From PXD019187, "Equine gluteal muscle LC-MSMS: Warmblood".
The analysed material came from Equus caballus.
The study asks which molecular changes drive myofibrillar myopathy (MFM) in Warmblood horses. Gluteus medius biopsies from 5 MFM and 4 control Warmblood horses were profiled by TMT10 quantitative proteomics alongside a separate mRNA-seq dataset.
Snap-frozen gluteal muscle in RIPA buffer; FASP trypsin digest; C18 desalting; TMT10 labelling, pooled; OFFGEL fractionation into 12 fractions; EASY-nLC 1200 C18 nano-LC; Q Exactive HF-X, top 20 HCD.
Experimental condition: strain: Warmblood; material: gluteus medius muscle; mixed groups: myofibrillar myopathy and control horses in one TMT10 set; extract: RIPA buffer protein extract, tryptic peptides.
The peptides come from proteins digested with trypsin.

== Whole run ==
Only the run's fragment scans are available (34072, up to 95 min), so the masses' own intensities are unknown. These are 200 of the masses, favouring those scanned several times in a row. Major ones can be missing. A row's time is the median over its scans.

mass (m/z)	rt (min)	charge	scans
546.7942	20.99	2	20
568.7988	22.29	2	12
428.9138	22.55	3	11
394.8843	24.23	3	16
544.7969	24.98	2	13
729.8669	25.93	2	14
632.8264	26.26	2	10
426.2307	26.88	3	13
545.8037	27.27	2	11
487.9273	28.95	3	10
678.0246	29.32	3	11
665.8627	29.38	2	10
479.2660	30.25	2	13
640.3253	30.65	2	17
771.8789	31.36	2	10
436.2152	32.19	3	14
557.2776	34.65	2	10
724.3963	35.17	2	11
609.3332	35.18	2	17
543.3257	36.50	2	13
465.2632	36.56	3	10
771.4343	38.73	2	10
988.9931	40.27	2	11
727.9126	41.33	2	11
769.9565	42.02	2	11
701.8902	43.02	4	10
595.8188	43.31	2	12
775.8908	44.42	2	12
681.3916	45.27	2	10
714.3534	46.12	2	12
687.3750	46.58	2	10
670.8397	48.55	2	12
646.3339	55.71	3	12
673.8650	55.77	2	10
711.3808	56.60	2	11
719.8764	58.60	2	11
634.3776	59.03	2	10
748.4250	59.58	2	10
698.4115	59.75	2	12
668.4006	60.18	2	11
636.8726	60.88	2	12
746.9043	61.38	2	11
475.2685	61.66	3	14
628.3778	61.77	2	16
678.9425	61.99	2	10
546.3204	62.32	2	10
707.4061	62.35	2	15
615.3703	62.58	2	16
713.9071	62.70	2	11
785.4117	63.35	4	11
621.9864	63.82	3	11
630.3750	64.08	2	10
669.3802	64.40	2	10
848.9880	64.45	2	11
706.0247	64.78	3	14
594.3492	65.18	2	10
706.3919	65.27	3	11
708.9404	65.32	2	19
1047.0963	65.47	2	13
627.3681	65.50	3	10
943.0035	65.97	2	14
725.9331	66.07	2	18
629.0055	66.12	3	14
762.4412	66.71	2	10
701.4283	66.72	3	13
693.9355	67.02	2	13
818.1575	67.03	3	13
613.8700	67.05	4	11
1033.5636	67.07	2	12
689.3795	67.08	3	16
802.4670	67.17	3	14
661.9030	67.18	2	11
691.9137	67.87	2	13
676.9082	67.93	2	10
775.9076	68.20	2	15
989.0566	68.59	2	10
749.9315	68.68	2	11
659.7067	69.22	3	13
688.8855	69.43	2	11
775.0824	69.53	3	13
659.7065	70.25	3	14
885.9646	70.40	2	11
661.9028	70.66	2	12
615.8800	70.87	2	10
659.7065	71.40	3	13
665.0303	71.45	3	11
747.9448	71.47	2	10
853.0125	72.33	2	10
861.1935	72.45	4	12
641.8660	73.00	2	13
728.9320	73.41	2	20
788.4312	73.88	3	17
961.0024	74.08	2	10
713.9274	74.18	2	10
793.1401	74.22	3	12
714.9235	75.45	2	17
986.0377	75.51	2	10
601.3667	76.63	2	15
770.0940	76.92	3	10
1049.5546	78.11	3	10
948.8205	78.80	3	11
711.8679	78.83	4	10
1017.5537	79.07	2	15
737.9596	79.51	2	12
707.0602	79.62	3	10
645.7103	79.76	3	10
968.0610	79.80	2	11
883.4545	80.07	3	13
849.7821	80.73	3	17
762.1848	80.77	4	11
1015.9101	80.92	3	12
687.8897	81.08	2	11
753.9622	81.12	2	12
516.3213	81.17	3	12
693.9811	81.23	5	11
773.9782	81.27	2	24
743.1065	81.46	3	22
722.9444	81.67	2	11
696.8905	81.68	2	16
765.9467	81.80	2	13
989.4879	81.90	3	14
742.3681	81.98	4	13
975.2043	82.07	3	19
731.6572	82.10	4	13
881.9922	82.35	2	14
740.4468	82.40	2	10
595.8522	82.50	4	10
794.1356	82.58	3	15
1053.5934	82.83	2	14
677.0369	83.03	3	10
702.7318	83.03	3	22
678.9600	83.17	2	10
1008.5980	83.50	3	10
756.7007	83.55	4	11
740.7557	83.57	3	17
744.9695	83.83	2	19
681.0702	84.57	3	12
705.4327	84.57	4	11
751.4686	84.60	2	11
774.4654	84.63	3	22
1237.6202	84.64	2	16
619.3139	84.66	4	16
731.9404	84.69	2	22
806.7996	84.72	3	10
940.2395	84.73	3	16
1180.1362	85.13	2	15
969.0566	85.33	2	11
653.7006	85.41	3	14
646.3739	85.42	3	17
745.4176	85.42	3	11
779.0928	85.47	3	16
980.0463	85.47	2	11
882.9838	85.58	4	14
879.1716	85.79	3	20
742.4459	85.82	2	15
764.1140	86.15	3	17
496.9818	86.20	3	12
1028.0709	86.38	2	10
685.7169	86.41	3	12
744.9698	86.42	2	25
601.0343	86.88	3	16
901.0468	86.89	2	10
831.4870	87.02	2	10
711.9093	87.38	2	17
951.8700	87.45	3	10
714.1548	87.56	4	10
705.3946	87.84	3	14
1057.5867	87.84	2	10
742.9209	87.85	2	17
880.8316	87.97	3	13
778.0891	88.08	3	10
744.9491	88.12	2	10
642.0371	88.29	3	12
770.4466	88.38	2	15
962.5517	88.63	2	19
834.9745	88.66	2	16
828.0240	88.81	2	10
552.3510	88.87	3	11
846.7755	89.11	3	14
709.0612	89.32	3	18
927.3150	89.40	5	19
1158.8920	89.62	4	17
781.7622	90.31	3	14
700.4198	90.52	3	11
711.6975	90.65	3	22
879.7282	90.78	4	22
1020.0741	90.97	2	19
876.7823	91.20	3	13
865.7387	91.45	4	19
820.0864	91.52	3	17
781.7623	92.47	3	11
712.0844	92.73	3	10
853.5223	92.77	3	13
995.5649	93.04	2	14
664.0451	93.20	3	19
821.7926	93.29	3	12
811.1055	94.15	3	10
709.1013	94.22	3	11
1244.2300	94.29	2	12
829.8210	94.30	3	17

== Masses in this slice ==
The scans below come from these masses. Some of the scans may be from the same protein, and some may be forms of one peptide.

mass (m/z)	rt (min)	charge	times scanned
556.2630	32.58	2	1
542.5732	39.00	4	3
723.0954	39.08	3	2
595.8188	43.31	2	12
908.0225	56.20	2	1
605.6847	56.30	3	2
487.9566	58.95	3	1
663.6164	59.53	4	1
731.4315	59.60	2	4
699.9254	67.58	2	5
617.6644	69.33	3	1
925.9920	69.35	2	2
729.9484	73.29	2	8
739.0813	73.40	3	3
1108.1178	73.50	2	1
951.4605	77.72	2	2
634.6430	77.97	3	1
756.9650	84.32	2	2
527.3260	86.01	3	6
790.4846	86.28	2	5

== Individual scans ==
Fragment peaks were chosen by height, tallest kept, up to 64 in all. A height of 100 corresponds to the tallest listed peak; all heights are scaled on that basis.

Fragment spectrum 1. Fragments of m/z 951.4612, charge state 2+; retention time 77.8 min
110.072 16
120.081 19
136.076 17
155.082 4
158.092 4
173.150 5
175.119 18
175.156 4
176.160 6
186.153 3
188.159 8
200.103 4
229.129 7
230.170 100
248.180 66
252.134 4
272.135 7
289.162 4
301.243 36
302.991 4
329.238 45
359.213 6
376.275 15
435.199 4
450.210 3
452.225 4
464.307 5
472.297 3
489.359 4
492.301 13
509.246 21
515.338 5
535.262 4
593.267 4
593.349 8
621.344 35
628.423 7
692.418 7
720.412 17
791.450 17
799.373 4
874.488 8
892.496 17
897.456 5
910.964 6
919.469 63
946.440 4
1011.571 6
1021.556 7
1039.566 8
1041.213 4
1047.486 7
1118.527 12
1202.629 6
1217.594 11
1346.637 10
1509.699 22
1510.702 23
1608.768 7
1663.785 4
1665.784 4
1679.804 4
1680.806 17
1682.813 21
Peak labels: y(1) (175.12), y(2) (289.16), y(3) (452.23), b(1) (329.24), b(2) (492.30), b(3) (621.34), b(4) (720.41), b(5) (791.45), b(6) (892.50), b(7) (1039.57), b(8) (1202.63), y(1)-NH3 (158.09), y(2)-NH3 (272.14), y(3)-NH3 (435.20), y(4)-CH4SO (535.26), y(6)-CH4SO (799.37), y(7)-CH4SO (946.44), y(8)-CH4SO (1047.49), y(9)-CH4SO (1118.53), y(10)-CH4SO (1217.59), y(11)-CH4SO (1346.64), y(12)-CH4SO (1509.70), b(6)-H2O (874.49), b(7)-H2O (1021.56), a(1) (301.24), a(2) (464.31), a(3) (593.35), a(4) (692.42), a(7) (1011.57), parent-CH4SO(2+) (919.47), immonium F (120.08), immonium Y (136.08), tag ion (230.17), y(12)-CH4SO isotope (1510.70)
Peptide call: (+229.16)-VYEVATFYTM(+15.99)YNR - 99%
Source protein: NADH dehydrogenase [ubiquinone] flavoprotein 2, mitochondrial (NDUFV2, A0A9L0RXB1)

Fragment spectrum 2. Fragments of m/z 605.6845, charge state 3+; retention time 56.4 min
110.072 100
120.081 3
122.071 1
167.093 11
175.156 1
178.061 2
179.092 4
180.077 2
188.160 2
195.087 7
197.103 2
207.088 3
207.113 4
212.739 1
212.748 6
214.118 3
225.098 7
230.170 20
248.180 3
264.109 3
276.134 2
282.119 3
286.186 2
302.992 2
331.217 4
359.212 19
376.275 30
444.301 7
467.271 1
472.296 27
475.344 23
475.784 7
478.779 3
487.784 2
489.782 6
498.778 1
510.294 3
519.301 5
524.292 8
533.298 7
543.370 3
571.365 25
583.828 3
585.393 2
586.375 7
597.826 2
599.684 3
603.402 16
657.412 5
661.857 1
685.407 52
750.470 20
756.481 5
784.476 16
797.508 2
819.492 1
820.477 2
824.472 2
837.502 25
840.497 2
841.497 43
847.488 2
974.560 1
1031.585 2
Peak labels: y(1) (376.28), y(2) (475.34), y(3) (603.40), y(4) (750.47), y(5) (837.50), y(6) (974.56), y(6)(2+) (487.78), y(7) (1031.59), b(1) (359.21), b(2) (472.30), b(3) (571.37), b(4) (685.41), b(5) (784.48), b(6) (841.50), b(7)(2+) (489.78), b(8)(2+) (533.30), y(3)-H2O (585.39), y(3)-NH3 (586.38), y(5)-H2O (819.49), y(5)-NH3 (820.48), y(6)-H2O(2+) (478.78), b(6)-NH3 (824.47), b(8)-H2O(2+) (524.29), b(9)-H2O(2+) (597.83), b(10)-H2O(2+) (661.86), a(1) (331.22), a(2) (444.30), a(3) (543.37), a(4) (657.41), a(5) (756.48), parent-H2O(3+) (599.68), internal GH-CO (167.09), internal GH (195.09), internal HS-CO (197.10), internal HS-H2O (207.09), internal VN (214.12), internal HS (225.10), internal GHS-H2O (264.11), internal FQ (276.13), internal GHS (282.12), immonium H (110.07), immonium F (120.08), tag ion (230.17)
Peptide call: (+229.16)-EIVNVGHSFQVK(+229.16) - 99%
Source protein: Carbonic anhydrase 1 (CA1, P00917)

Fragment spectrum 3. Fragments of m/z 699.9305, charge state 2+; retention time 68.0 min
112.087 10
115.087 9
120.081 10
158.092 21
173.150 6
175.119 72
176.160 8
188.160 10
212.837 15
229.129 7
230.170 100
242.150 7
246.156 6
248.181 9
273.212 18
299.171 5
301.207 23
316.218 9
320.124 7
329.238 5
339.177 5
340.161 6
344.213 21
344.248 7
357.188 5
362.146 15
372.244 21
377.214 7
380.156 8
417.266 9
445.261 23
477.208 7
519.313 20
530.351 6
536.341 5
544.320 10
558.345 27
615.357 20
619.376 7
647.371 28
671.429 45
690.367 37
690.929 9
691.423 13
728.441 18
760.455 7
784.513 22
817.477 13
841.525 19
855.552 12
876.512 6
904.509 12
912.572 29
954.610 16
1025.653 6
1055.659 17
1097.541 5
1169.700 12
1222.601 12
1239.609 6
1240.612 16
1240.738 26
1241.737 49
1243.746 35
Peak labels: y(1) (175.12), y(2) (246.16), y(5) (544.32), y(6) (615.36), y(7) (728.44), y(8) (841.53), y(9) (954.61), y(10) (1055.66), b(1) (344.21), b(2) (445.26), b(3) (558.35), b(4) (671.43), b(5) (784.51), b(6) (855.55), b(7) (912.57), b(8) (1025.65), y(1)-NH3 (158.09), y(2)-NH3 (229.13), y(3)-NH3 (357.19), a(1) (316.22), a(2) (417.27), a(3) (530.35), parent-H2O(2+) (690.93), parent-NH3(2+) (691.42), internal LQ (242.15), internal GLQ (299.17), immonium R-NH3 (112.09), tag ion (230.17)
Peptide call: (+229.16)-NTLLIAGLQAR - 99%
Source protein: Dolichyl-diphosphooligosaccharide--protein glycosyltransferase 48 kDa subunit (DDOST, A0A3Q2I3T2)

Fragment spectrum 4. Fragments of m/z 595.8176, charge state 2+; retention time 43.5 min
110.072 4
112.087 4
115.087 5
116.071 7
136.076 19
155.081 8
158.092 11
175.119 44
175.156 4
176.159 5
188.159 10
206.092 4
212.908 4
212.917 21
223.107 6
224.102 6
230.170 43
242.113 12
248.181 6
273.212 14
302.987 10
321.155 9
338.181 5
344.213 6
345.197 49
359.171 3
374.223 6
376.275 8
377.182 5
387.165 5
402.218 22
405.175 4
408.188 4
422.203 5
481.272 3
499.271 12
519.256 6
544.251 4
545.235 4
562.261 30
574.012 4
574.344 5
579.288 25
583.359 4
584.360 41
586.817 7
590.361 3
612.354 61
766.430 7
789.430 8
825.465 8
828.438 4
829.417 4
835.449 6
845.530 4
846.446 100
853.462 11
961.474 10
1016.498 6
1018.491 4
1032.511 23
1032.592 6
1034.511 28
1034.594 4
Peak labels: y(1) (175.12), y(2) (338.18), y(5) (579.29), y(7) (789.43), y(8) (846.45), b(1) (345.20), b(2) (402.22), b(3) (499.27), b(4) (612.35), b(6) (766.43), b(7) (853.46), y(1)-NH3 (158.09), y(2)-NH3 (321.16), y(3)-NH3 (408.19), y(5)-NH3 (562.26), y(8)-H2O (828.44), y(8)-NH3 (829.42), b(7)-H2O (835.45), a(2) (374.22), a(4) (584.36), a(7) (825.47), parent-H2O(2+) (586.82), internal GP (155.08), internal PGS-H2O (224.10), internal PGS (242.11), internal PGSY (405.18), immonium R-NH3 (112.09), immonium Y (136.08), tag ion (230.17)
Peptide call: (+229.16)-DGPLPGSYR - 99%
Source protein: Carbonic anhydrase 1 (CA1, P00917)

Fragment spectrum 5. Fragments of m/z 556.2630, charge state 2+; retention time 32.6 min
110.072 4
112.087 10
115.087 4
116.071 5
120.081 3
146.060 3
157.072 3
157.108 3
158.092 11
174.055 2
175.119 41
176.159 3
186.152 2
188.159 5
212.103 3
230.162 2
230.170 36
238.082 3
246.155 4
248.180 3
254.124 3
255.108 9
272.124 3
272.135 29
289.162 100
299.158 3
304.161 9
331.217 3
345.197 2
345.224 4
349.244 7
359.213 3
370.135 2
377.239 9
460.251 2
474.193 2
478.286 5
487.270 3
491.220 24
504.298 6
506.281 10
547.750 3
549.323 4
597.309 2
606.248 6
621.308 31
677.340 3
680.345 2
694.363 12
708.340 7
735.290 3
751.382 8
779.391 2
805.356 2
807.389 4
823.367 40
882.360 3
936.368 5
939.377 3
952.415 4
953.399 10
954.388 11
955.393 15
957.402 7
Peak labels: y(1) (175.12), y(2) (289.16), y(4) (491.22), y(5) (606.25), y(6) (735.29), b(1) (377.24), b(2) (506.28), b(3) (621.31), b(4) (708.34), b(5) (823.37), y(1)-H2O (157.11), y(1)-NH3 (158.09), y(2)-NH3 (272.14), y(4)-NH3 (474.19), b(5)-H2O (805.36), a(1) (349.24), a(2) (478.29), a(4) (680.35), parent-NH3(2+) (547.75), immonium R-NH3 (112.09), immonium F (120.08), tag ion (230.17)
Peptide call: (+229.16)-FEDSDNR - 99%
Source protein: Carbonic anhydrase 1 (CA1, P00917)

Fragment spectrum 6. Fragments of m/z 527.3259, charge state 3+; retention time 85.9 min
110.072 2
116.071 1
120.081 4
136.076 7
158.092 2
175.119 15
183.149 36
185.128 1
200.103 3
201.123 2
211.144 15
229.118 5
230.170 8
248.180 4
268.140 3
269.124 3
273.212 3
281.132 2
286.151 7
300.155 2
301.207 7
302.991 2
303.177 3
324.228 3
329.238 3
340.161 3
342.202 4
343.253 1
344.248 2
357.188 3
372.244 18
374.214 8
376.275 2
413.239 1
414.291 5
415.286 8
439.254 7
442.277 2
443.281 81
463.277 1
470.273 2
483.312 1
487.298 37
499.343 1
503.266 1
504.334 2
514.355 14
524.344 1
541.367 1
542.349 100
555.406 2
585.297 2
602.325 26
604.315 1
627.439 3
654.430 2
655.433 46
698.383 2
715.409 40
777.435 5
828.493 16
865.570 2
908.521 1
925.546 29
Peak labels: y(1) (175.12), y(2) (303.18), y(3) (374.21), y(4) (487.30), y(5) (602.33), y(6) (715.41), y(7) (828.49), y(8) (925.55), y(8)(2+) (463.28), b(1) (301.21), b(2) (372.24), b(3) (443.28), b(4) (542.35), b(5) (655.43), b(7) (865.57), y(1)-NH3 (158.09), y(2)-NH3 (286.15), y(3)-NH3 (357.19), y(4)-NH3 (470.27), y(5)-NH3 (585.30), y(6)-NH3 (698.38), y(8)-NH3 (908.52), b(4)-H2O (524.34), a(1) (273.21), a(2) (344.25), a(3) (415.29), a(4) (514.36), a(5) (627.44), internal LP-CO (183.15), internal LA (185.13), internal AQ (200.10), internal LD-CO (201.12), internal LP (211.14), internal LD (229.12), internal DLA (300.16), internal LPI (324.23), internal ILD (342.20), internal LDLA (413.24), internal PILD (439.25), tag ion (230.17)
Peptide call: (+229.16)-AAAVLPILDLAQR - 99%
Source protein: NADH dehydrogenase [ubiquinone] flavoprotein 2, mitochondrial (NDUFV2, A0A9L0RXB1)

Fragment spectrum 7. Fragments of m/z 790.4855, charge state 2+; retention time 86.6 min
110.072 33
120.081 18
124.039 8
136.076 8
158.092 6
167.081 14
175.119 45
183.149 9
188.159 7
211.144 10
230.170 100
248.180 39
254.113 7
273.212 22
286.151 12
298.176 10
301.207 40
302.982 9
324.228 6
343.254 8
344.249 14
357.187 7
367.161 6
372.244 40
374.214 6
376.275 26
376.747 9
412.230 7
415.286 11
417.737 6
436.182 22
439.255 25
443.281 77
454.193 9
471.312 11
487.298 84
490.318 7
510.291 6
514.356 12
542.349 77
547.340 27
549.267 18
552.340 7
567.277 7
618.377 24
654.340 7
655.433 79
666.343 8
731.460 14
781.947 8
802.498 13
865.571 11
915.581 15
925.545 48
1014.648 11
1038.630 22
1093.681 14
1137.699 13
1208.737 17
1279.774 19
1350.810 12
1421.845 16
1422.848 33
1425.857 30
Same neutral mass as scan 6, in a different charge state. Shared peaks include scan 6's b(3), b(4), b(5), b(7), y(1), y(3), y(4) and y(8).
Peak labels: y(1) (175.12), y(3) (374.21), y(4) (487.30), y(8) (925.55), y(9) (1038.63), y(10) (1137.70), y(11) (1208.74), y(12) (1279.77), b(1) (301.21), b(2) (372.24), b(3) (443.28), b(4) (542.35), b(5) (655.43), b(7) (865.57), b(9) (1093.68), y(1)-NH3 (158.09), y(2)-NH3 (286.15), y(3)-NH3 (357.19), a(1) (273.21), a(2) (344.25), a(3) (415.29), a(4) (514.36), internal LP-CO (183.15), internal LP (211.14), internal LPI (324.23), internal PILD (439.26), internal PILDL (552.34), tag ion (230.17)
Peptide call: (+229.16)-AAAVLPILDLAQR - 99%
Source protein: NADH dehydrogenase [ubiquinone] flavoprotein 2, mitochondrial (NDUFV2, A0A9L0RXB1)

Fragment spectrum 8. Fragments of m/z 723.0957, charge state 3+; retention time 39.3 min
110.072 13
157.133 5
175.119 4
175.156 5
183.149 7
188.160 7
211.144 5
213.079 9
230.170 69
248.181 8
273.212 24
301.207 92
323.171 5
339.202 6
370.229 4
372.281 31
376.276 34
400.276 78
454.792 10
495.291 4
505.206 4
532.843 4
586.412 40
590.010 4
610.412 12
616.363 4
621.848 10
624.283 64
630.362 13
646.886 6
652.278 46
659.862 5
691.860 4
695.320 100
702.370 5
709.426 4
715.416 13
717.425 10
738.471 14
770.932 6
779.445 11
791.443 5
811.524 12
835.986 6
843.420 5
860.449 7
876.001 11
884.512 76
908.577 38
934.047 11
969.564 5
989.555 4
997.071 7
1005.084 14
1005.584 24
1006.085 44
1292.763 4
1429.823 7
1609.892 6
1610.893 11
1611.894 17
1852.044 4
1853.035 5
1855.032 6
Peak labels: y(1) (376.28), y(3) (586.41), y(5) (811.52), y(6) (908.58), y(6)(2+) (454.79), y(7)(2+) (532.84), y(9) (1292.76), y(9)(2+) (646.89), y(10) (1429.82), y(10)(2+) (715.42), y(11)(2+) (779.45), y(12)(2+) (835.99), y(13)(2+) (884.51), y(13)(3+) (590.01), y(14)(2+) (934.05), b(1) (301.21), b(2) (400.28), b(4) (610.41), b(5) (738.47), b(7)(2+) (495.29), b(9)(2+) (630.36), b(12)(2+) (791.44), y(11)-NH3(2+) (770.93), y(13)-NH3(2+) (876.00), b(9)-NH3(2+) (621.85), a(1) (273.21), a(2) (372.28), parent-NH3(3+) (717.43), internal PI-CO (183.15), internal PI (211.14), internal PPQ (323.17), internal PIQ (339.20), immonium H (110.07), tag ion (230.17)
Peptide call: (+229.16)-AVPIQHNNRPPQPLK(+229.16) - 99%
Source protein: Carbonic anhydrase 1 (CA1, P00917)

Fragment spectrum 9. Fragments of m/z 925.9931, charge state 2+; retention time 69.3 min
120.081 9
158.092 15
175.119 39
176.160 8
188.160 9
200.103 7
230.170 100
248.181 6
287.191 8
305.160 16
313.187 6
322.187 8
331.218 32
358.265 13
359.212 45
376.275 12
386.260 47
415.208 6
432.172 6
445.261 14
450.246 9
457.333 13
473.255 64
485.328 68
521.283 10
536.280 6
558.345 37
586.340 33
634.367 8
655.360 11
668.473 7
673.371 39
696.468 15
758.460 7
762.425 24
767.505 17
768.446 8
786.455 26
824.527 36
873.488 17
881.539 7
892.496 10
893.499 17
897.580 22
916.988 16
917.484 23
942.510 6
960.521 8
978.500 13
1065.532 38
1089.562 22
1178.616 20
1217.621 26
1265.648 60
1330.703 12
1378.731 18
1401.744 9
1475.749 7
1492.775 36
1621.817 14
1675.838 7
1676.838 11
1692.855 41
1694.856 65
Peak labels: y(1) (175.12), y(2) (322.19), y(3) (450.25), y(4) (521.28), y(5) (634.37), y(6) (762.43), y(8) (978.50), y(9) (1065.53), y(10) (1178.62), y(11) (1265.65), y(12) (1378.73), y(13) (1492.78), b(1) (359.21), b(2) (473.26), b(3) (586.34), b(4) (673.37), b(5) (786.46), b(6) (873.49), b(7) (960.52), b(8) (1089.56), b(9) (1217.62), b(10) (1330.70), b(11) (1401.74), y(1)-NH3 (158.09), y(2)-NH3 (305.16), y(13)-NH3 (1475.75), b(4)-H2O (655.36), b(5)-H2O (768.45), b(7)-H2O (942.51), a(1) (331.22), a(2) (445.26), a(3) (558.35), a(5) (758.46), parent-H2O(2+) (916.99), parent-NH3(2+) (917.48), internal AQ (200.10), internal QLA (313.19), internal SSEQ (432.17), immonium F (120.08), tag ion (230.17)
Peptide call: (+229.16)-ENISISSEQLAQFR - 99%
Source protein: a variant or close relative of Carbonic anhydrase 1 (CA1, P00917)

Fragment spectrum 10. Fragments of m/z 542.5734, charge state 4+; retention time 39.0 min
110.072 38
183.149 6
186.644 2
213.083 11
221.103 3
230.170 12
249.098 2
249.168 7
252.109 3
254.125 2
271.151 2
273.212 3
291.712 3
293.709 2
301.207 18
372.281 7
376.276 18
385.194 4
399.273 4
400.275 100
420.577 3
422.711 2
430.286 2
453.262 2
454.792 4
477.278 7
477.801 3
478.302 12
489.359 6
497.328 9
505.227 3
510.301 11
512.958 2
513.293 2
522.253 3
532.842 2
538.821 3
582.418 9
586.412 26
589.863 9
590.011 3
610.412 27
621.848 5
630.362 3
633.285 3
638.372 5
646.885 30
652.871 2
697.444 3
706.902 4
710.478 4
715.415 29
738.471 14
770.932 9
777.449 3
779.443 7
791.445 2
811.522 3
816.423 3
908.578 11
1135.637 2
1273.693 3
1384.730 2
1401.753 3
Same neutral mass as scan 8, at another charge and at about the same time. Recurring here: scan 8's y(5), y(6), y(6)(2+), y(7)(2+), y(9)(2+), y(10)(2+), y(11)(2+) and y(13)(3+).
Peak labels: y(1) (376.28), y(2) (489.36), y(3) (586.41), y(3)(2+) (293.71), y(5) (811.52), y(6) (908.58), y(6)(2+) (454.79), y(7)(2+) (532.84), y(8)(2+) (589.86), y(9)(2+) (646.89), y(10)(2+) (715.42), y(10)(3+) (477.28), y(11)(2+) (779.44), y(13)(3+) (590.01), b(1) (301.21), b(2) (400.28), b(3) (497.33), b(4) (610.41), b(5) (738.47), b(9)(2+) (630.36), b(9)(3+) (420.58), b(12)(2+) (791.45), y(4)-NH3 (697.44), y(9)-NH3(2+) (638.37), y(10)-NH3(2+) (706.90), y(11)-NH3(2+) (770.93), b(9)-NH3(2+) (621.85), a(1) (273.21), a(2) (372.28), a(4) (582.42), a(5) (710.48), internal HN (252.11), internal NR (271.15), internal NNR (385.19), internal HNNR (522.25), immonium H (110.07), tag ion (230.17)
Peptide call: (+229.16)-AVPIQHNNRPPQPLK(+229.16) - 99%
Source protein: Carbonic anhydrase 1 (CA1, P00917)

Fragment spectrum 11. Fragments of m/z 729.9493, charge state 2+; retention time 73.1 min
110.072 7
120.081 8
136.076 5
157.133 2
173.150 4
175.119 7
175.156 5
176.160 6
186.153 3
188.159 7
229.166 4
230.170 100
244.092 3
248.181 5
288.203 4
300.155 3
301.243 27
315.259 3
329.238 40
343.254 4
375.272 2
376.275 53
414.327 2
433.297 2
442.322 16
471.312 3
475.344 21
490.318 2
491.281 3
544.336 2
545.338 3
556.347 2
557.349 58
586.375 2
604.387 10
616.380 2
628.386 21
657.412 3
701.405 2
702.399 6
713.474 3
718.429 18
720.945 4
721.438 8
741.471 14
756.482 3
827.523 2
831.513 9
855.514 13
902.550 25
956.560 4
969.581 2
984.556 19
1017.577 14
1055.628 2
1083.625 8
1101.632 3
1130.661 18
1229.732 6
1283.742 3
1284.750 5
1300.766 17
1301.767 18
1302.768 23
Peak labels: y(1) (376.28), y(2) (475.34), y(3) (604.39), y(4) (718.43), y(5) (831.51), y(6) (902.55), y(7) (1017.58), y(8) (1130.66), b(1) (329.24), b(2) (442.32), b(3) (557.35), b(4) (628.39), b(5) (741.47), b(6) (855.51), b(7) (984.56), b(8) (1083.63), y(3)-H2O (586.38), y(4)-NH3 (701.41), a(1) (301.24), a(2) (414.33), a(5) (713.47), a(6) (827.52), a(7) (956.56), a(8) (1055.63), parent-H2O(2+) (720.95), parent-NH3(2+) (721.44), internal NE (244.09), internal LDA (300.16), tag ion (230.17)
Peptide call: (+229.16)-VLDALNEVK(+229.16) - 99%
Source protein: Carbonic anhydrase 1 (CA1, P00917)

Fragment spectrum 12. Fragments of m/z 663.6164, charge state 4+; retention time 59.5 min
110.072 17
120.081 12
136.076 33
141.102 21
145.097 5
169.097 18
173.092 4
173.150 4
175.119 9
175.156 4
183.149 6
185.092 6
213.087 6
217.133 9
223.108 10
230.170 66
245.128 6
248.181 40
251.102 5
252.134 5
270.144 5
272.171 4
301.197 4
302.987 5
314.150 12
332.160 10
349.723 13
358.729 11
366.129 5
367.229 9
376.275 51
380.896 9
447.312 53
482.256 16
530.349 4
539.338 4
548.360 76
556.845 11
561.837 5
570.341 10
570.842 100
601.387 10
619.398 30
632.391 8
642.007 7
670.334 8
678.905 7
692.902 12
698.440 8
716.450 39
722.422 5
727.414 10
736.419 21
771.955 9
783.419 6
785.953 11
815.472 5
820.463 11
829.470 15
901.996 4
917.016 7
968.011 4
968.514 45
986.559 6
Peak labels: y(1) (376.28), y(2) (447.31), y(3) (548.36), y(4) (619.40), y(5) (716.45), y(5)(2+) (358.73), b(1) (367.23), b(2) (482.26), b(4) (670.33), b(5) (783.42), b(6)(2+) (570.84), b(6)(3+) (380.90), b(8)(2+) (692.90), b(9)(2+) (736.42), b(10)(2+) (785.95), b(11)(2+) (829.47), b(13)(2+) (968.51), y(3)-H2O (530.35), y(4)-H2O (601.39), y(4)-H2O(2+) (301.20), y(5)-H2O (698.44), y(5)-H2O(2+) (349.72), b(6)-H2O(2+) (561.84), b(9)-H2O(2+) (727.41), b(11)-H2O(2+) (820.46), b(12)-H2O(2+) (902.00), internal PA-CO (141.10), internal AT-CO (145.10), internal PA (169.10), internal AT (173.09), internal DP-CO (185.09), internal DP (213.09), internal PF-CO (217.13), internal SY-CO (223.11), internal PF (245.13), internal SY (251.10), internal PAT-H2O (252.13), internal PAT (270.14), internal PFS-H2O (314.15), internal PFS (332.16), internal SYD (366.13), immonium H (110.07), immonium F (120.08), immonium Y (136.08), tag ion (230.17)
Peptide call: (+229.16)-HDTSLK(+229.16)PFSVSYDPATAK(+229.16) - 99%
Source protein: Carbonic anhydrase 1 (CA1, P00917)

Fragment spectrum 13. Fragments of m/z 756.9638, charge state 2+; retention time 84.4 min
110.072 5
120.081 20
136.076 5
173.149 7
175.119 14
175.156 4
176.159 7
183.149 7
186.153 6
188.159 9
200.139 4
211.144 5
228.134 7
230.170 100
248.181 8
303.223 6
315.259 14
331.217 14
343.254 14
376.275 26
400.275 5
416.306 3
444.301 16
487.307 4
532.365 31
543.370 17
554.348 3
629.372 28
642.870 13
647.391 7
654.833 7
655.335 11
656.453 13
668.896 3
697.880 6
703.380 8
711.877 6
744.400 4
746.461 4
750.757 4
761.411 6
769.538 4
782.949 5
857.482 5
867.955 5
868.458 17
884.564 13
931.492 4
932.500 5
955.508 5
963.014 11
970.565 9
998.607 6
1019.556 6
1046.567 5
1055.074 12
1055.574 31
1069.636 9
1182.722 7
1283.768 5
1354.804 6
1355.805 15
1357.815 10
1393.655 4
Peak labels: y(1) (175.12), y(5) (629.37), y(6) (744.40), y(7) (857.48), y(8) (970.57), y(9) (1069.64), y(10) (1182.72), b(1) (331.22), b(2) (444.30), b(3) (543.37), b(4) (656.45), b(5) (769.54), b(6) (884.56), b(7) (998.61), a(1) (303.22), a(2) (416.31), tag ion (230.17)
Peptide call: (+229.16)-TLVLLDNLNLR - 99%
Source protein: Dolichyl-diphosphooligosaccharide--protein glycosyltransferase 48 kDa subunit (DDOST, A0A3Q2I3T2)

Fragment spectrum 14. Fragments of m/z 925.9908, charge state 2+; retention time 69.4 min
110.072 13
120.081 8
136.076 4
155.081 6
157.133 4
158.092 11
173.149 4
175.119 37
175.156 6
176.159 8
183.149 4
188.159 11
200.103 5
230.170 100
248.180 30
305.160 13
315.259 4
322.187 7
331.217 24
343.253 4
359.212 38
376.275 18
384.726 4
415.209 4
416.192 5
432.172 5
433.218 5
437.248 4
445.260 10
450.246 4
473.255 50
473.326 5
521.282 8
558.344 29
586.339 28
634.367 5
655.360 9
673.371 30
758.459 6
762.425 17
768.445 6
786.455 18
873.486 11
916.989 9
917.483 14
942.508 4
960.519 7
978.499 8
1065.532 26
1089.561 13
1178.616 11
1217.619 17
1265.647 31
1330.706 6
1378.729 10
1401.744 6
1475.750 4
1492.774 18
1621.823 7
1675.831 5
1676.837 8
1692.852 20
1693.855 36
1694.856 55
Same precursor as scan 9 and at about the same time. Recurring here: scan 9's y(5), y(6), y(8), y(9), y(10), y(11), y(12) and y(13).
Peak labels: y(1) (175.12), y(2) (322.19), y(3) (450.25), y(4) (521.28), y(5) (634.37), y(6) (762.43), y(8) (978.50), y(9) (1065.53), y(10) (1178.62), y(11) (1265.65), y(12) (1378.73), y(13) (1492.77), b(1) (359.21), b(2) (473.26), b(3) (586.34), b(4) (673.37), b(5) (786.46), b(6) (873.49), b(7) (960.52), b(8) (1089.56), b(9) (1217.62), b(10) (1330.71), b(11) (1401.74), y(1)-NH3 (158.09), y(2)-NH3 (305.16), y(3)-NH3 (433.22), y(13)-NH3 (1475.75), b(4)-H2O (655.36), b(5)-H2O (768.45), b(7)-H2O (942.51), a(1) (331.22), a(2) (445.26), a(3) (558.34), a(5) (758.46), parent-H2O(2+) (916.99), parent-NH3(2+) (917.48), internal AQ (200.10), internal SSEQ (432.17), immonium F (120.08), tag ion (230.17)
Peptide call: (+229.16)-ENISISSEQLAQFR - 99%
Source protein: a variant or close relative of Carbonic anhydrase 1 (CA1, P00917)

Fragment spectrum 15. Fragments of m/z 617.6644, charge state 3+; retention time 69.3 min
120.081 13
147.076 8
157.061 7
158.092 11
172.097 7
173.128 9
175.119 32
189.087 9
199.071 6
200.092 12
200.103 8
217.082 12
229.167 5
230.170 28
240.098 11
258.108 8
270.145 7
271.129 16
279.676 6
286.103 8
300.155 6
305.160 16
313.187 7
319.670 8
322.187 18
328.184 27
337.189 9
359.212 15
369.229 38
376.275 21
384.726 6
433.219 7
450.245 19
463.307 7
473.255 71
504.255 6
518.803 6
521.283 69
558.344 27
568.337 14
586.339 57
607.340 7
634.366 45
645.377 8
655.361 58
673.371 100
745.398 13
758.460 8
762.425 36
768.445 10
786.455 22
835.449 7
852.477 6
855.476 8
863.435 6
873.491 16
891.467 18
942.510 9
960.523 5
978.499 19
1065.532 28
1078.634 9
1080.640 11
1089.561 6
Same neutral mass as scan 9, at another charge and at about the same time. Recurring here: scan 9's y(1), y(2), y(3), y(4), y(5), y(6), y(8) and y(9).
Peak labels: y(1) (175.12), y(2) (322.19), y(3) (450.25), y(4) (521.28), y(5) (634.37), y(6) (762.43), y(7) (891.47), y(8) (978.50), y(9) (1065.53), b(1) (359.21), b(2) (473.26), b(3) (586.34), b(4) (673.37), b(5) (786.46), b(6) (873.49), b(7) (960.52), b(8) (1089.56), y(1)-NH3 (158.09), y(2)-NH3 (305.16), y(3)-NH3 (433.22), y(4)-NH3 (504.26), y(6)-NH3 (745.40), b(4)-H2O (655.36), b(5)-H2O (768.45), b(6)-H2O (855.48), b(7)-H2O (942.51), a(3) (558.34), a(4) (645.38), a(5) (758.46), internal SE-CO (189.09), internal SE-H2O (199.07), internal AQ (200.10), internal SE (217.08), internal EQ-H2O (240.10), internal EQ (258.11), internal QLA (313.19), immonium F (120.08), tag ion (230.17)
Peptide call: (+229.16)-ENISISSEQLAQFR - 99%
Source protein: a variant or close relative of Carbonic anhydrase 1 (CA1, P00917)

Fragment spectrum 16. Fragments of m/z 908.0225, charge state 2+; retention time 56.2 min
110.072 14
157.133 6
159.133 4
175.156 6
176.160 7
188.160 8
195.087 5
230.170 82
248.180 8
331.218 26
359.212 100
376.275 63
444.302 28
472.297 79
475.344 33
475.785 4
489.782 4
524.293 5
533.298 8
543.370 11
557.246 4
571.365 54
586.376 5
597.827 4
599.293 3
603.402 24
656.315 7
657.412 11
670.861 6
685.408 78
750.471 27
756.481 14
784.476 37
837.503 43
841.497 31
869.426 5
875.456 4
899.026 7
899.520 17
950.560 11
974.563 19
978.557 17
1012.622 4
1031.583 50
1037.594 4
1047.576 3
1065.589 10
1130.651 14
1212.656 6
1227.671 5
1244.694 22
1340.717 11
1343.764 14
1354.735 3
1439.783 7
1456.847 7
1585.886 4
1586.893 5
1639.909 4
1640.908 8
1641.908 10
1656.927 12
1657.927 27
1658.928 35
Same neutral mass as scan 2, in a different charge state and at about the same time. Shared peaks include that scan's b(8)(2+), y(1), y(2), y(3), y(4), y(5), y(6) and y(7).
Peak labels: y(1) (376.28), y(2) (475.34), y(3) (603.40), y(4) (750.47), y(5) (837.50), y(6) (974.56), y(7) (1031.58), y(8) (1130.65), y(9) (1244.69), y(10) (1343.76), y(11) (1456.85), b(1) (359.21), b(2) (472.30), b(3) (571.37), b(4) (685.41), b(5) (784.48), b(6) (841.50), b(7) (978.56), b(7)(2+) (489.78), b(8) (1065.59), b(8)(2+) (533.30), b(9) (1212.66), b(10) (1340.72), b(10)(2+) (670.86), b(11) (1439.78), y(3)-NH3 (586.38), y(9)-NH3 (1227.67), b(8)-H2O (1047.58), b(8)-H2O(2+) (524.29), b(9)-H2O(2+) (597.83), a(1) (331.22), a(2) (444.30), a(3) (543.37), a(4) (657.41), a(5) (756.48), a(7) (950.56), a(8) (1037.59), parent-H2O(2+) (899.03), parent-NH3(2+) (899.52), internal GH (195.09), immonium H (110.07), tag ion (230.17)
Peptide call: (+229.16)-EIVNVGHSFQVK(+229.16) - 99%
Source protein: Carbonic anhydrase 1 (CA1, P00917)

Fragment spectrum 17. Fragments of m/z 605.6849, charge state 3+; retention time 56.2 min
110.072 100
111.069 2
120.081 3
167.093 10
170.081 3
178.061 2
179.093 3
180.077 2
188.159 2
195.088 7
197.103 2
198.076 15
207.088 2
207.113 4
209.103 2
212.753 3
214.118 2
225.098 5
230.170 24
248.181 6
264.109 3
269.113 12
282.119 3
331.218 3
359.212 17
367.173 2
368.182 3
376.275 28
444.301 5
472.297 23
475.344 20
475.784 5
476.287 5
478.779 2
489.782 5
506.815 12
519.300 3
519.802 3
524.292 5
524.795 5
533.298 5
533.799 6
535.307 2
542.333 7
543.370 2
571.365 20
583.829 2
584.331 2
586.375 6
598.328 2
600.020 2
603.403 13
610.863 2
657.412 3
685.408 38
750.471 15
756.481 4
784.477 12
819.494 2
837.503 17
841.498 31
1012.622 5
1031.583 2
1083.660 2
The same precursor as scan 2 and at about the same time. The peaks in common include that scan's b(7)(2+), b(8)(2+), y(1), y(2), y(3), y(4), y(5) and y(7).
Peak labels: y(1) (376.28), y(2) (475.34), y(3) (603.40), y(4) (750.47), y(5) (837.50), y(7) (1031.58), b(1) (359.21), b(2) (472.30), b(3) (571.37), b(4) (685.41), b(5) (784.48), b(6) (841.50), b(7)(2+) (489.78), b(8)(2+) (533.30), y(3)-NH3 (586.38), y(5)-H2O (819.49), y(6)-H2O(2+) (478.78), b(8)-H2O(2+) (524.29), a(1) (331.22), a(2) (444.30), a(3) (543.37), a(4) (657.41), a(5) (756.48), internal GH-CO (167.09), internal GH (195.09), internal HS-CO (197.10), internal HS-H2O (207.09), internal VN (214.12), internal HS (225.10), internal GHS-H2O (264.11), internal GHS (282.12), immonium H (110.07), immonium F (120.08), tag ion (230.17), b(8)-H2O(2+) isotope (524.80), b(8)(2+) isotope (533.80)
Peptide call: (+229.16)-EIVNVGHSFQVK(+229.16) - 99%
Source protein: Carbonic anhydrase 1 (CA1, P00917)

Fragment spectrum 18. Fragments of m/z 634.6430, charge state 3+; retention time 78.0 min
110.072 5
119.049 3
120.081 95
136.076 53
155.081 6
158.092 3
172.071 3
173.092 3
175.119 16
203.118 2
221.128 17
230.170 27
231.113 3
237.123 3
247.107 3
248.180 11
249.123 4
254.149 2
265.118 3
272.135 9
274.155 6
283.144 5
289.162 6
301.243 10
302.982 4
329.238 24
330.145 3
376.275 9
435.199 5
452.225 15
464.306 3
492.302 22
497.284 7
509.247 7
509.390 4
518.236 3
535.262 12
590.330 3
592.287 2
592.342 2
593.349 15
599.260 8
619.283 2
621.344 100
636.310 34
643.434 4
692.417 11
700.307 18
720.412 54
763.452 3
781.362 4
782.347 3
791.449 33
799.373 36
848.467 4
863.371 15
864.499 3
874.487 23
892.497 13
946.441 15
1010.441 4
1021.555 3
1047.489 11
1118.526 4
Same neutral mass as scan 1, in a different charge state and at about the same time. Shared peaks include that scan's b(2), b(3), b(4), b(5), b(6), y(1), y(2) and y(3).
Peak labels: y(1) (175.12), y(2) (289.16), y(3) (452.23), y(4) (599.26), y(5) (700.31), y(6) (863.37), y(7) (1010.44), b(1) (329.24), b(2) (492.30), b(3) (621.34), b(4) (720.41), b(5) (791.45), b(6) (892.50), y(1)-NH3 (158.09), y(2)-NH3 (272.14), y(3)-NH3 (435.20), y(4)-CH4SO (535.26), y(5)-CH4SO (636.31), y(6)-CH4SO (799.37), y(7)-CH4SO (946.44), y(8)-CH4SO (1047.49), y(9)-CH4SO (1118.53), b(6)-H2O (874.49), b(7)-H2O (1021.56), a(1) (301.24), a(2) (464.31), a(3) (593.35), a(4) (692.42), a(5) (763.45), a(6) (864.50), internal AT-H2O (155.08), internal AT (173.09), internal TF-CO (221.13), internal TF-H2O (231.11), internal YT-CO (237.12), internal YT-H2O (247.11), internal TF (249.12), internal YT (265.12), immonium F (120.08), immonium Y (136.08), tag ion (230.17)
Peptide call: (+229.16)-VYEVATFYTM(+15.99)YNR - 99%
Source protein: NADH dehydrogenase [ubiquinone] flavoprotein 2, mitochondrial (NDUFV2, A0A9L0RXB1)

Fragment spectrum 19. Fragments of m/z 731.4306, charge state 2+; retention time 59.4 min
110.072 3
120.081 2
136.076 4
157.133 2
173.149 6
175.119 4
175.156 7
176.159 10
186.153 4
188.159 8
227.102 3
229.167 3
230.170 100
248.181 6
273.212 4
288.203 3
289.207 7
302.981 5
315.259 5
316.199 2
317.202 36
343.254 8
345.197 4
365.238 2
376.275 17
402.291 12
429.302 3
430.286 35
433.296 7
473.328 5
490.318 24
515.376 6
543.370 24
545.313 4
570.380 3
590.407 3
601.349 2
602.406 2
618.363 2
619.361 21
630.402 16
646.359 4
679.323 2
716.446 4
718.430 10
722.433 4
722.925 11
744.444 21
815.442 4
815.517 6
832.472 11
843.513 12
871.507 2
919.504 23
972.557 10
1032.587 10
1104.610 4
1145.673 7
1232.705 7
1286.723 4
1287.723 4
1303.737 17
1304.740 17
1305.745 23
Peak labels: y(1) (376.28), y(2) (433.30), y(3) (490.32), y(4) (619.36), y(5) (718.43), y(6) (832.47), y(7) (919.50), y(8) (1032.59), y(9) (1145.67), b(1) (317.20), b(2) (430.29), b(3) (543.37), b(4) (630.40), b(5) (744.44), b(6) (843.51), b(7) (972.56), y(4)-H2O (601.35), y(6)-NH3 (815.44), a(1) (289.21), a(2) (402.29), a(3) (515.38), a(4) (602.41), a(5) (716.45), a(6) (815.52), parent-H2O(2+) (722.43), parent-NH3(2+) (722.93), tag ion (230.17)
Peptide call: (+229.16)-SLLSNVEGGK(+229.16) - 99%
Source protein: Carbonic anhydrase 1 (CA1, P00917)

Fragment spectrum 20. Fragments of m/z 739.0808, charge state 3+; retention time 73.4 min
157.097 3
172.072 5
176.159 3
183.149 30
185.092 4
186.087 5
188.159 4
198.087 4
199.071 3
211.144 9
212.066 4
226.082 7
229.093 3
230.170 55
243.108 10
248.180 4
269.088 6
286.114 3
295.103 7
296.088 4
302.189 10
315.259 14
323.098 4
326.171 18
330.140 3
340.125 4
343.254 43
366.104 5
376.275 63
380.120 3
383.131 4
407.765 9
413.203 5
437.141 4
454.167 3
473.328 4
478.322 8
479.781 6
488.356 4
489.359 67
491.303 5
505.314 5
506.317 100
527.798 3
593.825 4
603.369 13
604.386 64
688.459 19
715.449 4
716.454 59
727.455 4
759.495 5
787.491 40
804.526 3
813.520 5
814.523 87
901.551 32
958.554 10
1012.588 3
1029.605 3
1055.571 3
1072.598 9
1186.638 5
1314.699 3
Peak labels: y(1) (376.28), y(2) (489.36), y(3) (604.39), y(5) (814.52), y(5)(2+) (407.77), y(7) (1029.61), b(1) (343.25), b(2) (506.32), b(3) (603.37), b(4) (716.45), b(5) (787.49), b(7) (958.55), b(8) (1072.60), b(9) (1186.64), b(10) (1314.70), y(7)-NH3 (1012.59), b(8)-NH3 (1055.57), a(1) (315.26), a(2) (478.32), a(4) (688.46), a(5) (759.50), internal SP-CO (157.10), internal NG (172.07), internal PI-CO (183.15), internal SP (185.09), internal AN (186.09), internal PI (211.14), internal NN (229.09), internal NQ (243.11), internal NGN (286.11), internal PID (326.17), internal NQS (330.14), internal SPID (413.20), tag ion (230.17)
Peptide call: (+229.16)-LYPIANGNNQSPIDIK(+229.16) - 99%
Source protein: Carbonic anhydrase 1 (CA1, P00917)

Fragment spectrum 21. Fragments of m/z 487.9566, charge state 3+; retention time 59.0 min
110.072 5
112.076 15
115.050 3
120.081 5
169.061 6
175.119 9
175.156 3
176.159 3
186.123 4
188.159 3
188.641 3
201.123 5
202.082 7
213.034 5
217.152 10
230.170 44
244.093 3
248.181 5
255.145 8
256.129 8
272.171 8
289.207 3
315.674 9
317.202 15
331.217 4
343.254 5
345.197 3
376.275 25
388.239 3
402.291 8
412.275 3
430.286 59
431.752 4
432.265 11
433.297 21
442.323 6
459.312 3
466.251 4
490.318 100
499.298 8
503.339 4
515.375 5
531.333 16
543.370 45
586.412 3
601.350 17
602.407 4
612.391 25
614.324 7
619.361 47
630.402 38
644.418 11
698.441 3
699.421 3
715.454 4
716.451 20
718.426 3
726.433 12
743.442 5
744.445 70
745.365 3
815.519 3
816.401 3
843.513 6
Same neutral mass as scan 19, in a different charge state and at about the same time. Recurring here: scan 19's b(4), b(5), b(6), y(1), y(2), y(3), y(4) and y(5).
Peak labels: y(1) (376.28), y(1)(2+) (188.64), y(2) (433.30), y(2)(2+) (217.15), y(3) (490.32), y(4) (619.36), y(5) (718.43), b(1) (317.20), b(2) (430.29), b(3) (543.37), b(4) (630.40), b(5) (744.45), b(6) (843.51), y(4)-H2O (601.35), b(2)-H2O (412.28), b(4)-H2O (612.39), b(5)-H2O (726.43), a(1) (289.21), a(2) (402.29), a(3) (515.38), a(4) (602.41), a(5) (716.45), a(6) (815.52), internal GG (115.05), internal LS (201.12), internal SN (202.08), internal EGG (244.09), tag ion (230.17)
Peptide call: (+229.16)-SLLSNVEGGK(+229.16) - 99%
Source protein: Carbonic anhydrase 1 (CA1, P00917)
Apparently also in the isolation window: (+229.16)-TTVLAMDQVPR (3+, m/z 487.27): y(1) (175.12), y(2) (272.17), b(2) (432.27), y(4) (499.30), b(3) (531.33), y(5) (614.32), b(4) (644.42), b(5) (715.45), y(6) (745.37), y(7) (816.40)

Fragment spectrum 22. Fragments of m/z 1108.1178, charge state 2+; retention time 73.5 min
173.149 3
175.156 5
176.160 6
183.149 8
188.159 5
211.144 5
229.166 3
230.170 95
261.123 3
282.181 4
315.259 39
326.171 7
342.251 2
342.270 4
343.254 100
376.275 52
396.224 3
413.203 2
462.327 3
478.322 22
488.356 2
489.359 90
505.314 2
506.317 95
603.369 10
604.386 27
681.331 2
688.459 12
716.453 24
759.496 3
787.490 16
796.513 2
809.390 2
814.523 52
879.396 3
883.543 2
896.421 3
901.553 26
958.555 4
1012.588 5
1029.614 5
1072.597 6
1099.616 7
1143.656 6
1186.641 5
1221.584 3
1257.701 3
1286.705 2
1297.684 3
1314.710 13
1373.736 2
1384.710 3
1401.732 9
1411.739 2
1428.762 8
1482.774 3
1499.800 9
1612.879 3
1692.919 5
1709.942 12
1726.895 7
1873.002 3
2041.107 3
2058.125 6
Same neutral mass as scan 20, in a different charge state and at about the same time. Shared peaks include scan 20's b(8), b(9), b(10), y(1), y(2), y(3), y(5) and y(7).
Peak labels: y(1) (376.28), y(2) (489.36), y(3) (604.39), y(5) (814.52), y(6) (901.55), y(7) (1029.61), y(8) (1143.66), y(9) (1257.70), y(11) (1428.76), y(12) (1499.80), y(13) (1612.88), y(14) (1709.94), y(15) (1873.00), b(1) (343.25), b(2) (506.32), b(3) (603.37), b(4) (716.45), b(5) (787.49), b(7) (958.56), b(8) (1072.60), b(9) (1186.64), b(10) (1314.71), b(11) (1401.73), b(14) (1726.90), y(5)-H2O (796.51), y(6)-H2O (883.54), y(7)-NH3 (1012.59), y(11)-NH3 (1411.74), y(12)-NH3 (1482.77), y(14)-NH3 (1692.92), b(11)-NH3 (1384.71), a(1) (315.26), a(2) (478.32), a(4) (688.46), a(5) (759.50), a(10) (1286.71), a(11) (1373.74), parent-NH3(2+) (1099.62), internal PI-CO (183.15), internal PI (211.14), internal YP (261.12), internal PIA (282.18), internal PID (326.17), internal PIAN (396.22), internal SPID (413.20), tag ion (230.17)
Peptide call: (+229.16)-LYPIANGNNQSPIDIK(+229.16) - 99%
Source protein: Carbonic anhydrase 1 (CA1, P00917)

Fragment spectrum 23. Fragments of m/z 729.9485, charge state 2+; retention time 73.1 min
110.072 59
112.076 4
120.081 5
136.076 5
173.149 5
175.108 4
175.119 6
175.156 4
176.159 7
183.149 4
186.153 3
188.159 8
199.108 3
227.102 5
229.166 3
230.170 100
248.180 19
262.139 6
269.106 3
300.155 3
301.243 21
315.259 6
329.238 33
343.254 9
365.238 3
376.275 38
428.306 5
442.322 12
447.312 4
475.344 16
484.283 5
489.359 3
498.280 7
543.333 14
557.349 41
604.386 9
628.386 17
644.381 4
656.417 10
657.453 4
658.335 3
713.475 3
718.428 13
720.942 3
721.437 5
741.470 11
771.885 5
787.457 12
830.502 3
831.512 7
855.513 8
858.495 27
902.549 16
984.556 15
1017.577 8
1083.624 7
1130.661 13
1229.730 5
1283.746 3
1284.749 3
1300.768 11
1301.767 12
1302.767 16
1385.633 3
The same precursor as scan 11 and at about the same time. Shared peaks include scan 11's y(1), y(2), y(3), y(4), y(5), y(6), y(7) and y(8).
Peak labels: y(1) (376.28), y(2) (475.34), y(3) (604.39), y(4) (718.43), y(5) (831.51), y(6) (902.55), y(7) (1017.58), y(8) (1130.66), b(1) (329.24), b(2) (442.32), b(3) (557.35), b(4) (628.39), b(5) (741.47), b(6) (855.51), b(7) (984.56), b(8) (1083.62), a(1) (301.24), a(5) (713.48), parent-H2O(2+) (720.94), parent-NH3(2+) (721.44), internal LDA (300.16), tag ion (230.17)
Peptide call: (+229.16)-VLDALNEVK(+229.16) - 99%
Source protein: Carbonic anhydrase 1 (CA1, P00917)

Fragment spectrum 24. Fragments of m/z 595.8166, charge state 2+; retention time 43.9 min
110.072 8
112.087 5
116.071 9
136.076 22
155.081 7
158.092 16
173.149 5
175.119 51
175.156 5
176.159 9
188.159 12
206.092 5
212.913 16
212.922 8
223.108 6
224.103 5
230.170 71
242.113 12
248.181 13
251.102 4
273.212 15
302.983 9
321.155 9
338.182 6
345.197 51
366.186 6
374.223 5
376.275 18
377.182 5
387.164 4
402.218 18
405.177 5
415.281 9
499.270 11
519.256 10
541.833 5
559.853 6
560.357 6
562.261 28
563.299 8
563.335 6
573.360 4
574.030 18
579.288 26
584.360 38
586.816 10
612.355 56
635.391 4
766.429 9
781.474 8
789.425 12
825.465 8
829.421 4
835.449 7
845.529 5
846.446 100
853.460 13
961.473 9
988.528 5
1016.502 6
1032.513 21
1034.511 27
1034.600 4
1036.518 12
The same precursor as scan 4 and at about the same time. Shared peaks include scan 4's b(4), b(6), b(7), y(1), y(2), y(5), y(7) and y(8).
Peak labels: y(1) (175.12), y(2) (338.18), y(5) (579.29), y(7) (789.43), y(8) (846.45), b(1) (345.20), b(2) (402.22), b(3) (499.27), b(4) (612.36), b(6) (766.43), b(7) (853.46), y(1)-NH3 (158.09), y(2)-NH3 (321.16), y(5)-NH3 (562.26), y(8)-NH3 (829.42), b(7)-H2O (835.45), a(2) (374.22), a(4) (584.36), a(7) (825.47), parent-H2O(2+) (586.82), internal GP (155.08), internal SY-CO (223.11), internal PGS-H2O (224.10), internal PGS (242.11), internal SY (251.10), internal PGSY (405.18), immonium R-NH3 (112.09), immonium Y (136.08), tag ion (230.17)
Peptide call: (+229.16)-DGPLPGSYR - 99%
Source protein: Carbonic anhydrase 1 (CA1, P00917)

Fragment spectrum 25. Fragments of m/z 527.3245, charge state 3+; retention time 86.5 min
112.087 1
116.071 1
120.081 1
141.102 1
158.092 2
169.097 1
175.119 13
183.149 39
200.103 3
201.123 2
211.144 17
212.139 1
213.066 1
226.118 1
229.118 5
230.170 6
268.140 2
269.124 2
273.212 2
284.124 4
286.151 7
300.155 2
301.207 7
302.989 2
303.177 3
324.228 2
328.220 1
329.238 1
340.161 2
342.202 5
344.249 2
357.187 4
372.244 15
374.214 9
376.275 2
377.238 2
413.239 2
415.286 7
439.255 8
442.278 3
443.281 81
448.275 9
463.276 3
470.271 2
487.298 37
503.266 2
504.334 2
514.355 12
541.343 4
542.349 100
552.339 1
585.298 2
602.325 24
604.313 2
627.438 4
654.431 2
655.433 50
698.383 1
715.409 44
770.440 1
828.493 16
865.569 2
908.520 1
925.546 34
Same precursor as scan 6. The peaks in common include that scan's y(2), y(3), y(4), y(5), y(6), y(7), y(8) and y(8)(2+).
Peak labels: y(1) (175.12), y(2) (303.18), y(3) (374.21), y(4) (487.30), y(5) (602.33), y(6) (715.41), y(7) (828.49), y(8) (925.55), y(8)(2+) (463.28), b(1) (301.21), b(2) (372.24), b(3) (443.28), b(4) (542.35), b(5) (655.43), b(7) (865.57), y(1)-NH3 (158.09), y(2)-NH3 (286.15), y(3)-NH3 (357.19), y(4)-NH3 (470.27), y(5)-NH3 (585.30), y(6)-NH3 (698.38), y(8)-NH3 (908.52), a(1) (273.21), a(2) (344.25), a(3) (415.29), a(4) (514.36), a(5) (627.44), internal LP-CO (183.15), internal AQ (200.10), internal LD-CO (201.12), internal LP (211.14), internal LD (229.12), internal DLA (300.16), internal LPI (324.23), internal ILD (342.20), internal LDLA (413.24), internal PILD (439.26), internal PILDL (552.34), immonium R-NH3 (112.09), tag ion (230.17)
Peptide call: (+229.16)-AAAVLPILDLAQR - 99%
Source protein: NADH dehydrogenase [ubiquinone] flavoprotein 2, mitochondrial (NDUFV2, A0A9L0RXB1)

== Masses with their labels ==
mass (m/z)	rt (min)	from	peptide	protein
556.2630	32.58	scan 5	(+229.16)-FEDSDNR	CA1
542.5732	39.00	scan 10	(+229.16)-AVPIQHNNRPPQPLK(+229.16)	CA1
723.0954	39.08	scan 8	(+229.16)-AVPIQHNNRPPQPLK(+229.16)	CA1
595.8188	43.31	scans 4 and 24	(+229.16)-DGPLPGSYR	CA1
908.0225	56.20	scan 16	(+229.16)-EIVNVGHSFQVK(+229.16)	CA1
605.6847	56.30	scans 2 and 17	(+229.16)-EIVNVGHSFQVK(+229.16)	CA1
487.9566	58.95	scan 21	(+229.16)-SLLSNVEGGK(+229.16)	CA1
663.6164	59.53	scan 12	(+229.16)-HDTSLK(+229.16)PFSVSYDPATAK(+229.16)	CA1
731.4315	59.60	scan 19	(+229.16)-SLLSNVEGGK(+229.16)	CA1
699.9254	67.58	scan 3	(+229.16)-NTLLIAGLQAR	DDOST
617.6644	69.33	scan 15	(+229.16)-ENISISSEQLAQFR	a variant or close relative of CA1
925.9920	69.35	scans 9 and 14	(+229.16)-ENISISSEQLAQFR	a variant or close relative of CA1
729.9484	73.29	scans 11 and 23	(+229.16)-VLDALNEVK(+229.16)	CA1
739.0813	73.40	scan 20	(+229.16)-LYPIANGNNQSPIDIK(+229.16)	CA1
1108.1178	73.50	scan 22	(+229.16)-LYPIANGNNQSPIDIK(+229.16)	CA1
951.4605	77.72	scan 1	(+229.16)-VYEVATFYTM(+15.99)YNR	NDUFV2
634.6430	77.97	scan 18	(+229.16)-VYEVATFYTM(+15.99)YNR	NDUFV2
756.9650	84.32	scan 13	(+229.16)-TLVLLDNLNLR	DDOST
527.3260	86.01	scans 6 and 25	(+229.16)-AAAVLPILDLAQR	NDUFV2
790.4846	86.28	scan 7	(+229.16)-AAAVLPILDLAQR	NDUFV2

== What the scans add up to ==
- Scans 1, 6, 7, 18 and 25: 2 peptides of NADH dehydrogenase [ubiquinone] flavoprotein 2, mitochondrial (NDUFV2, A0A9L0RXB1). These scans cover residues 91-103 and 127-139 of its 264 residues.
- Scans 2, 4, 5, 8, 9, 10, 11, 12, 14, 15, 16, 17, 19, 20, 21, 22, 23 and 24: 9 peptides of Carbonic anhydrase 1 (CA1, P00917) or of its close relatives.
- Scans 3 and 13: 2 peptides of Dolichyl-diphosphooligosaccharide--protein glycosyltransferase 48 kDa subunit (DDOST, A0A3Q2I3T2). These scans cover residues 30-40 and 293-303 of its 509 residues.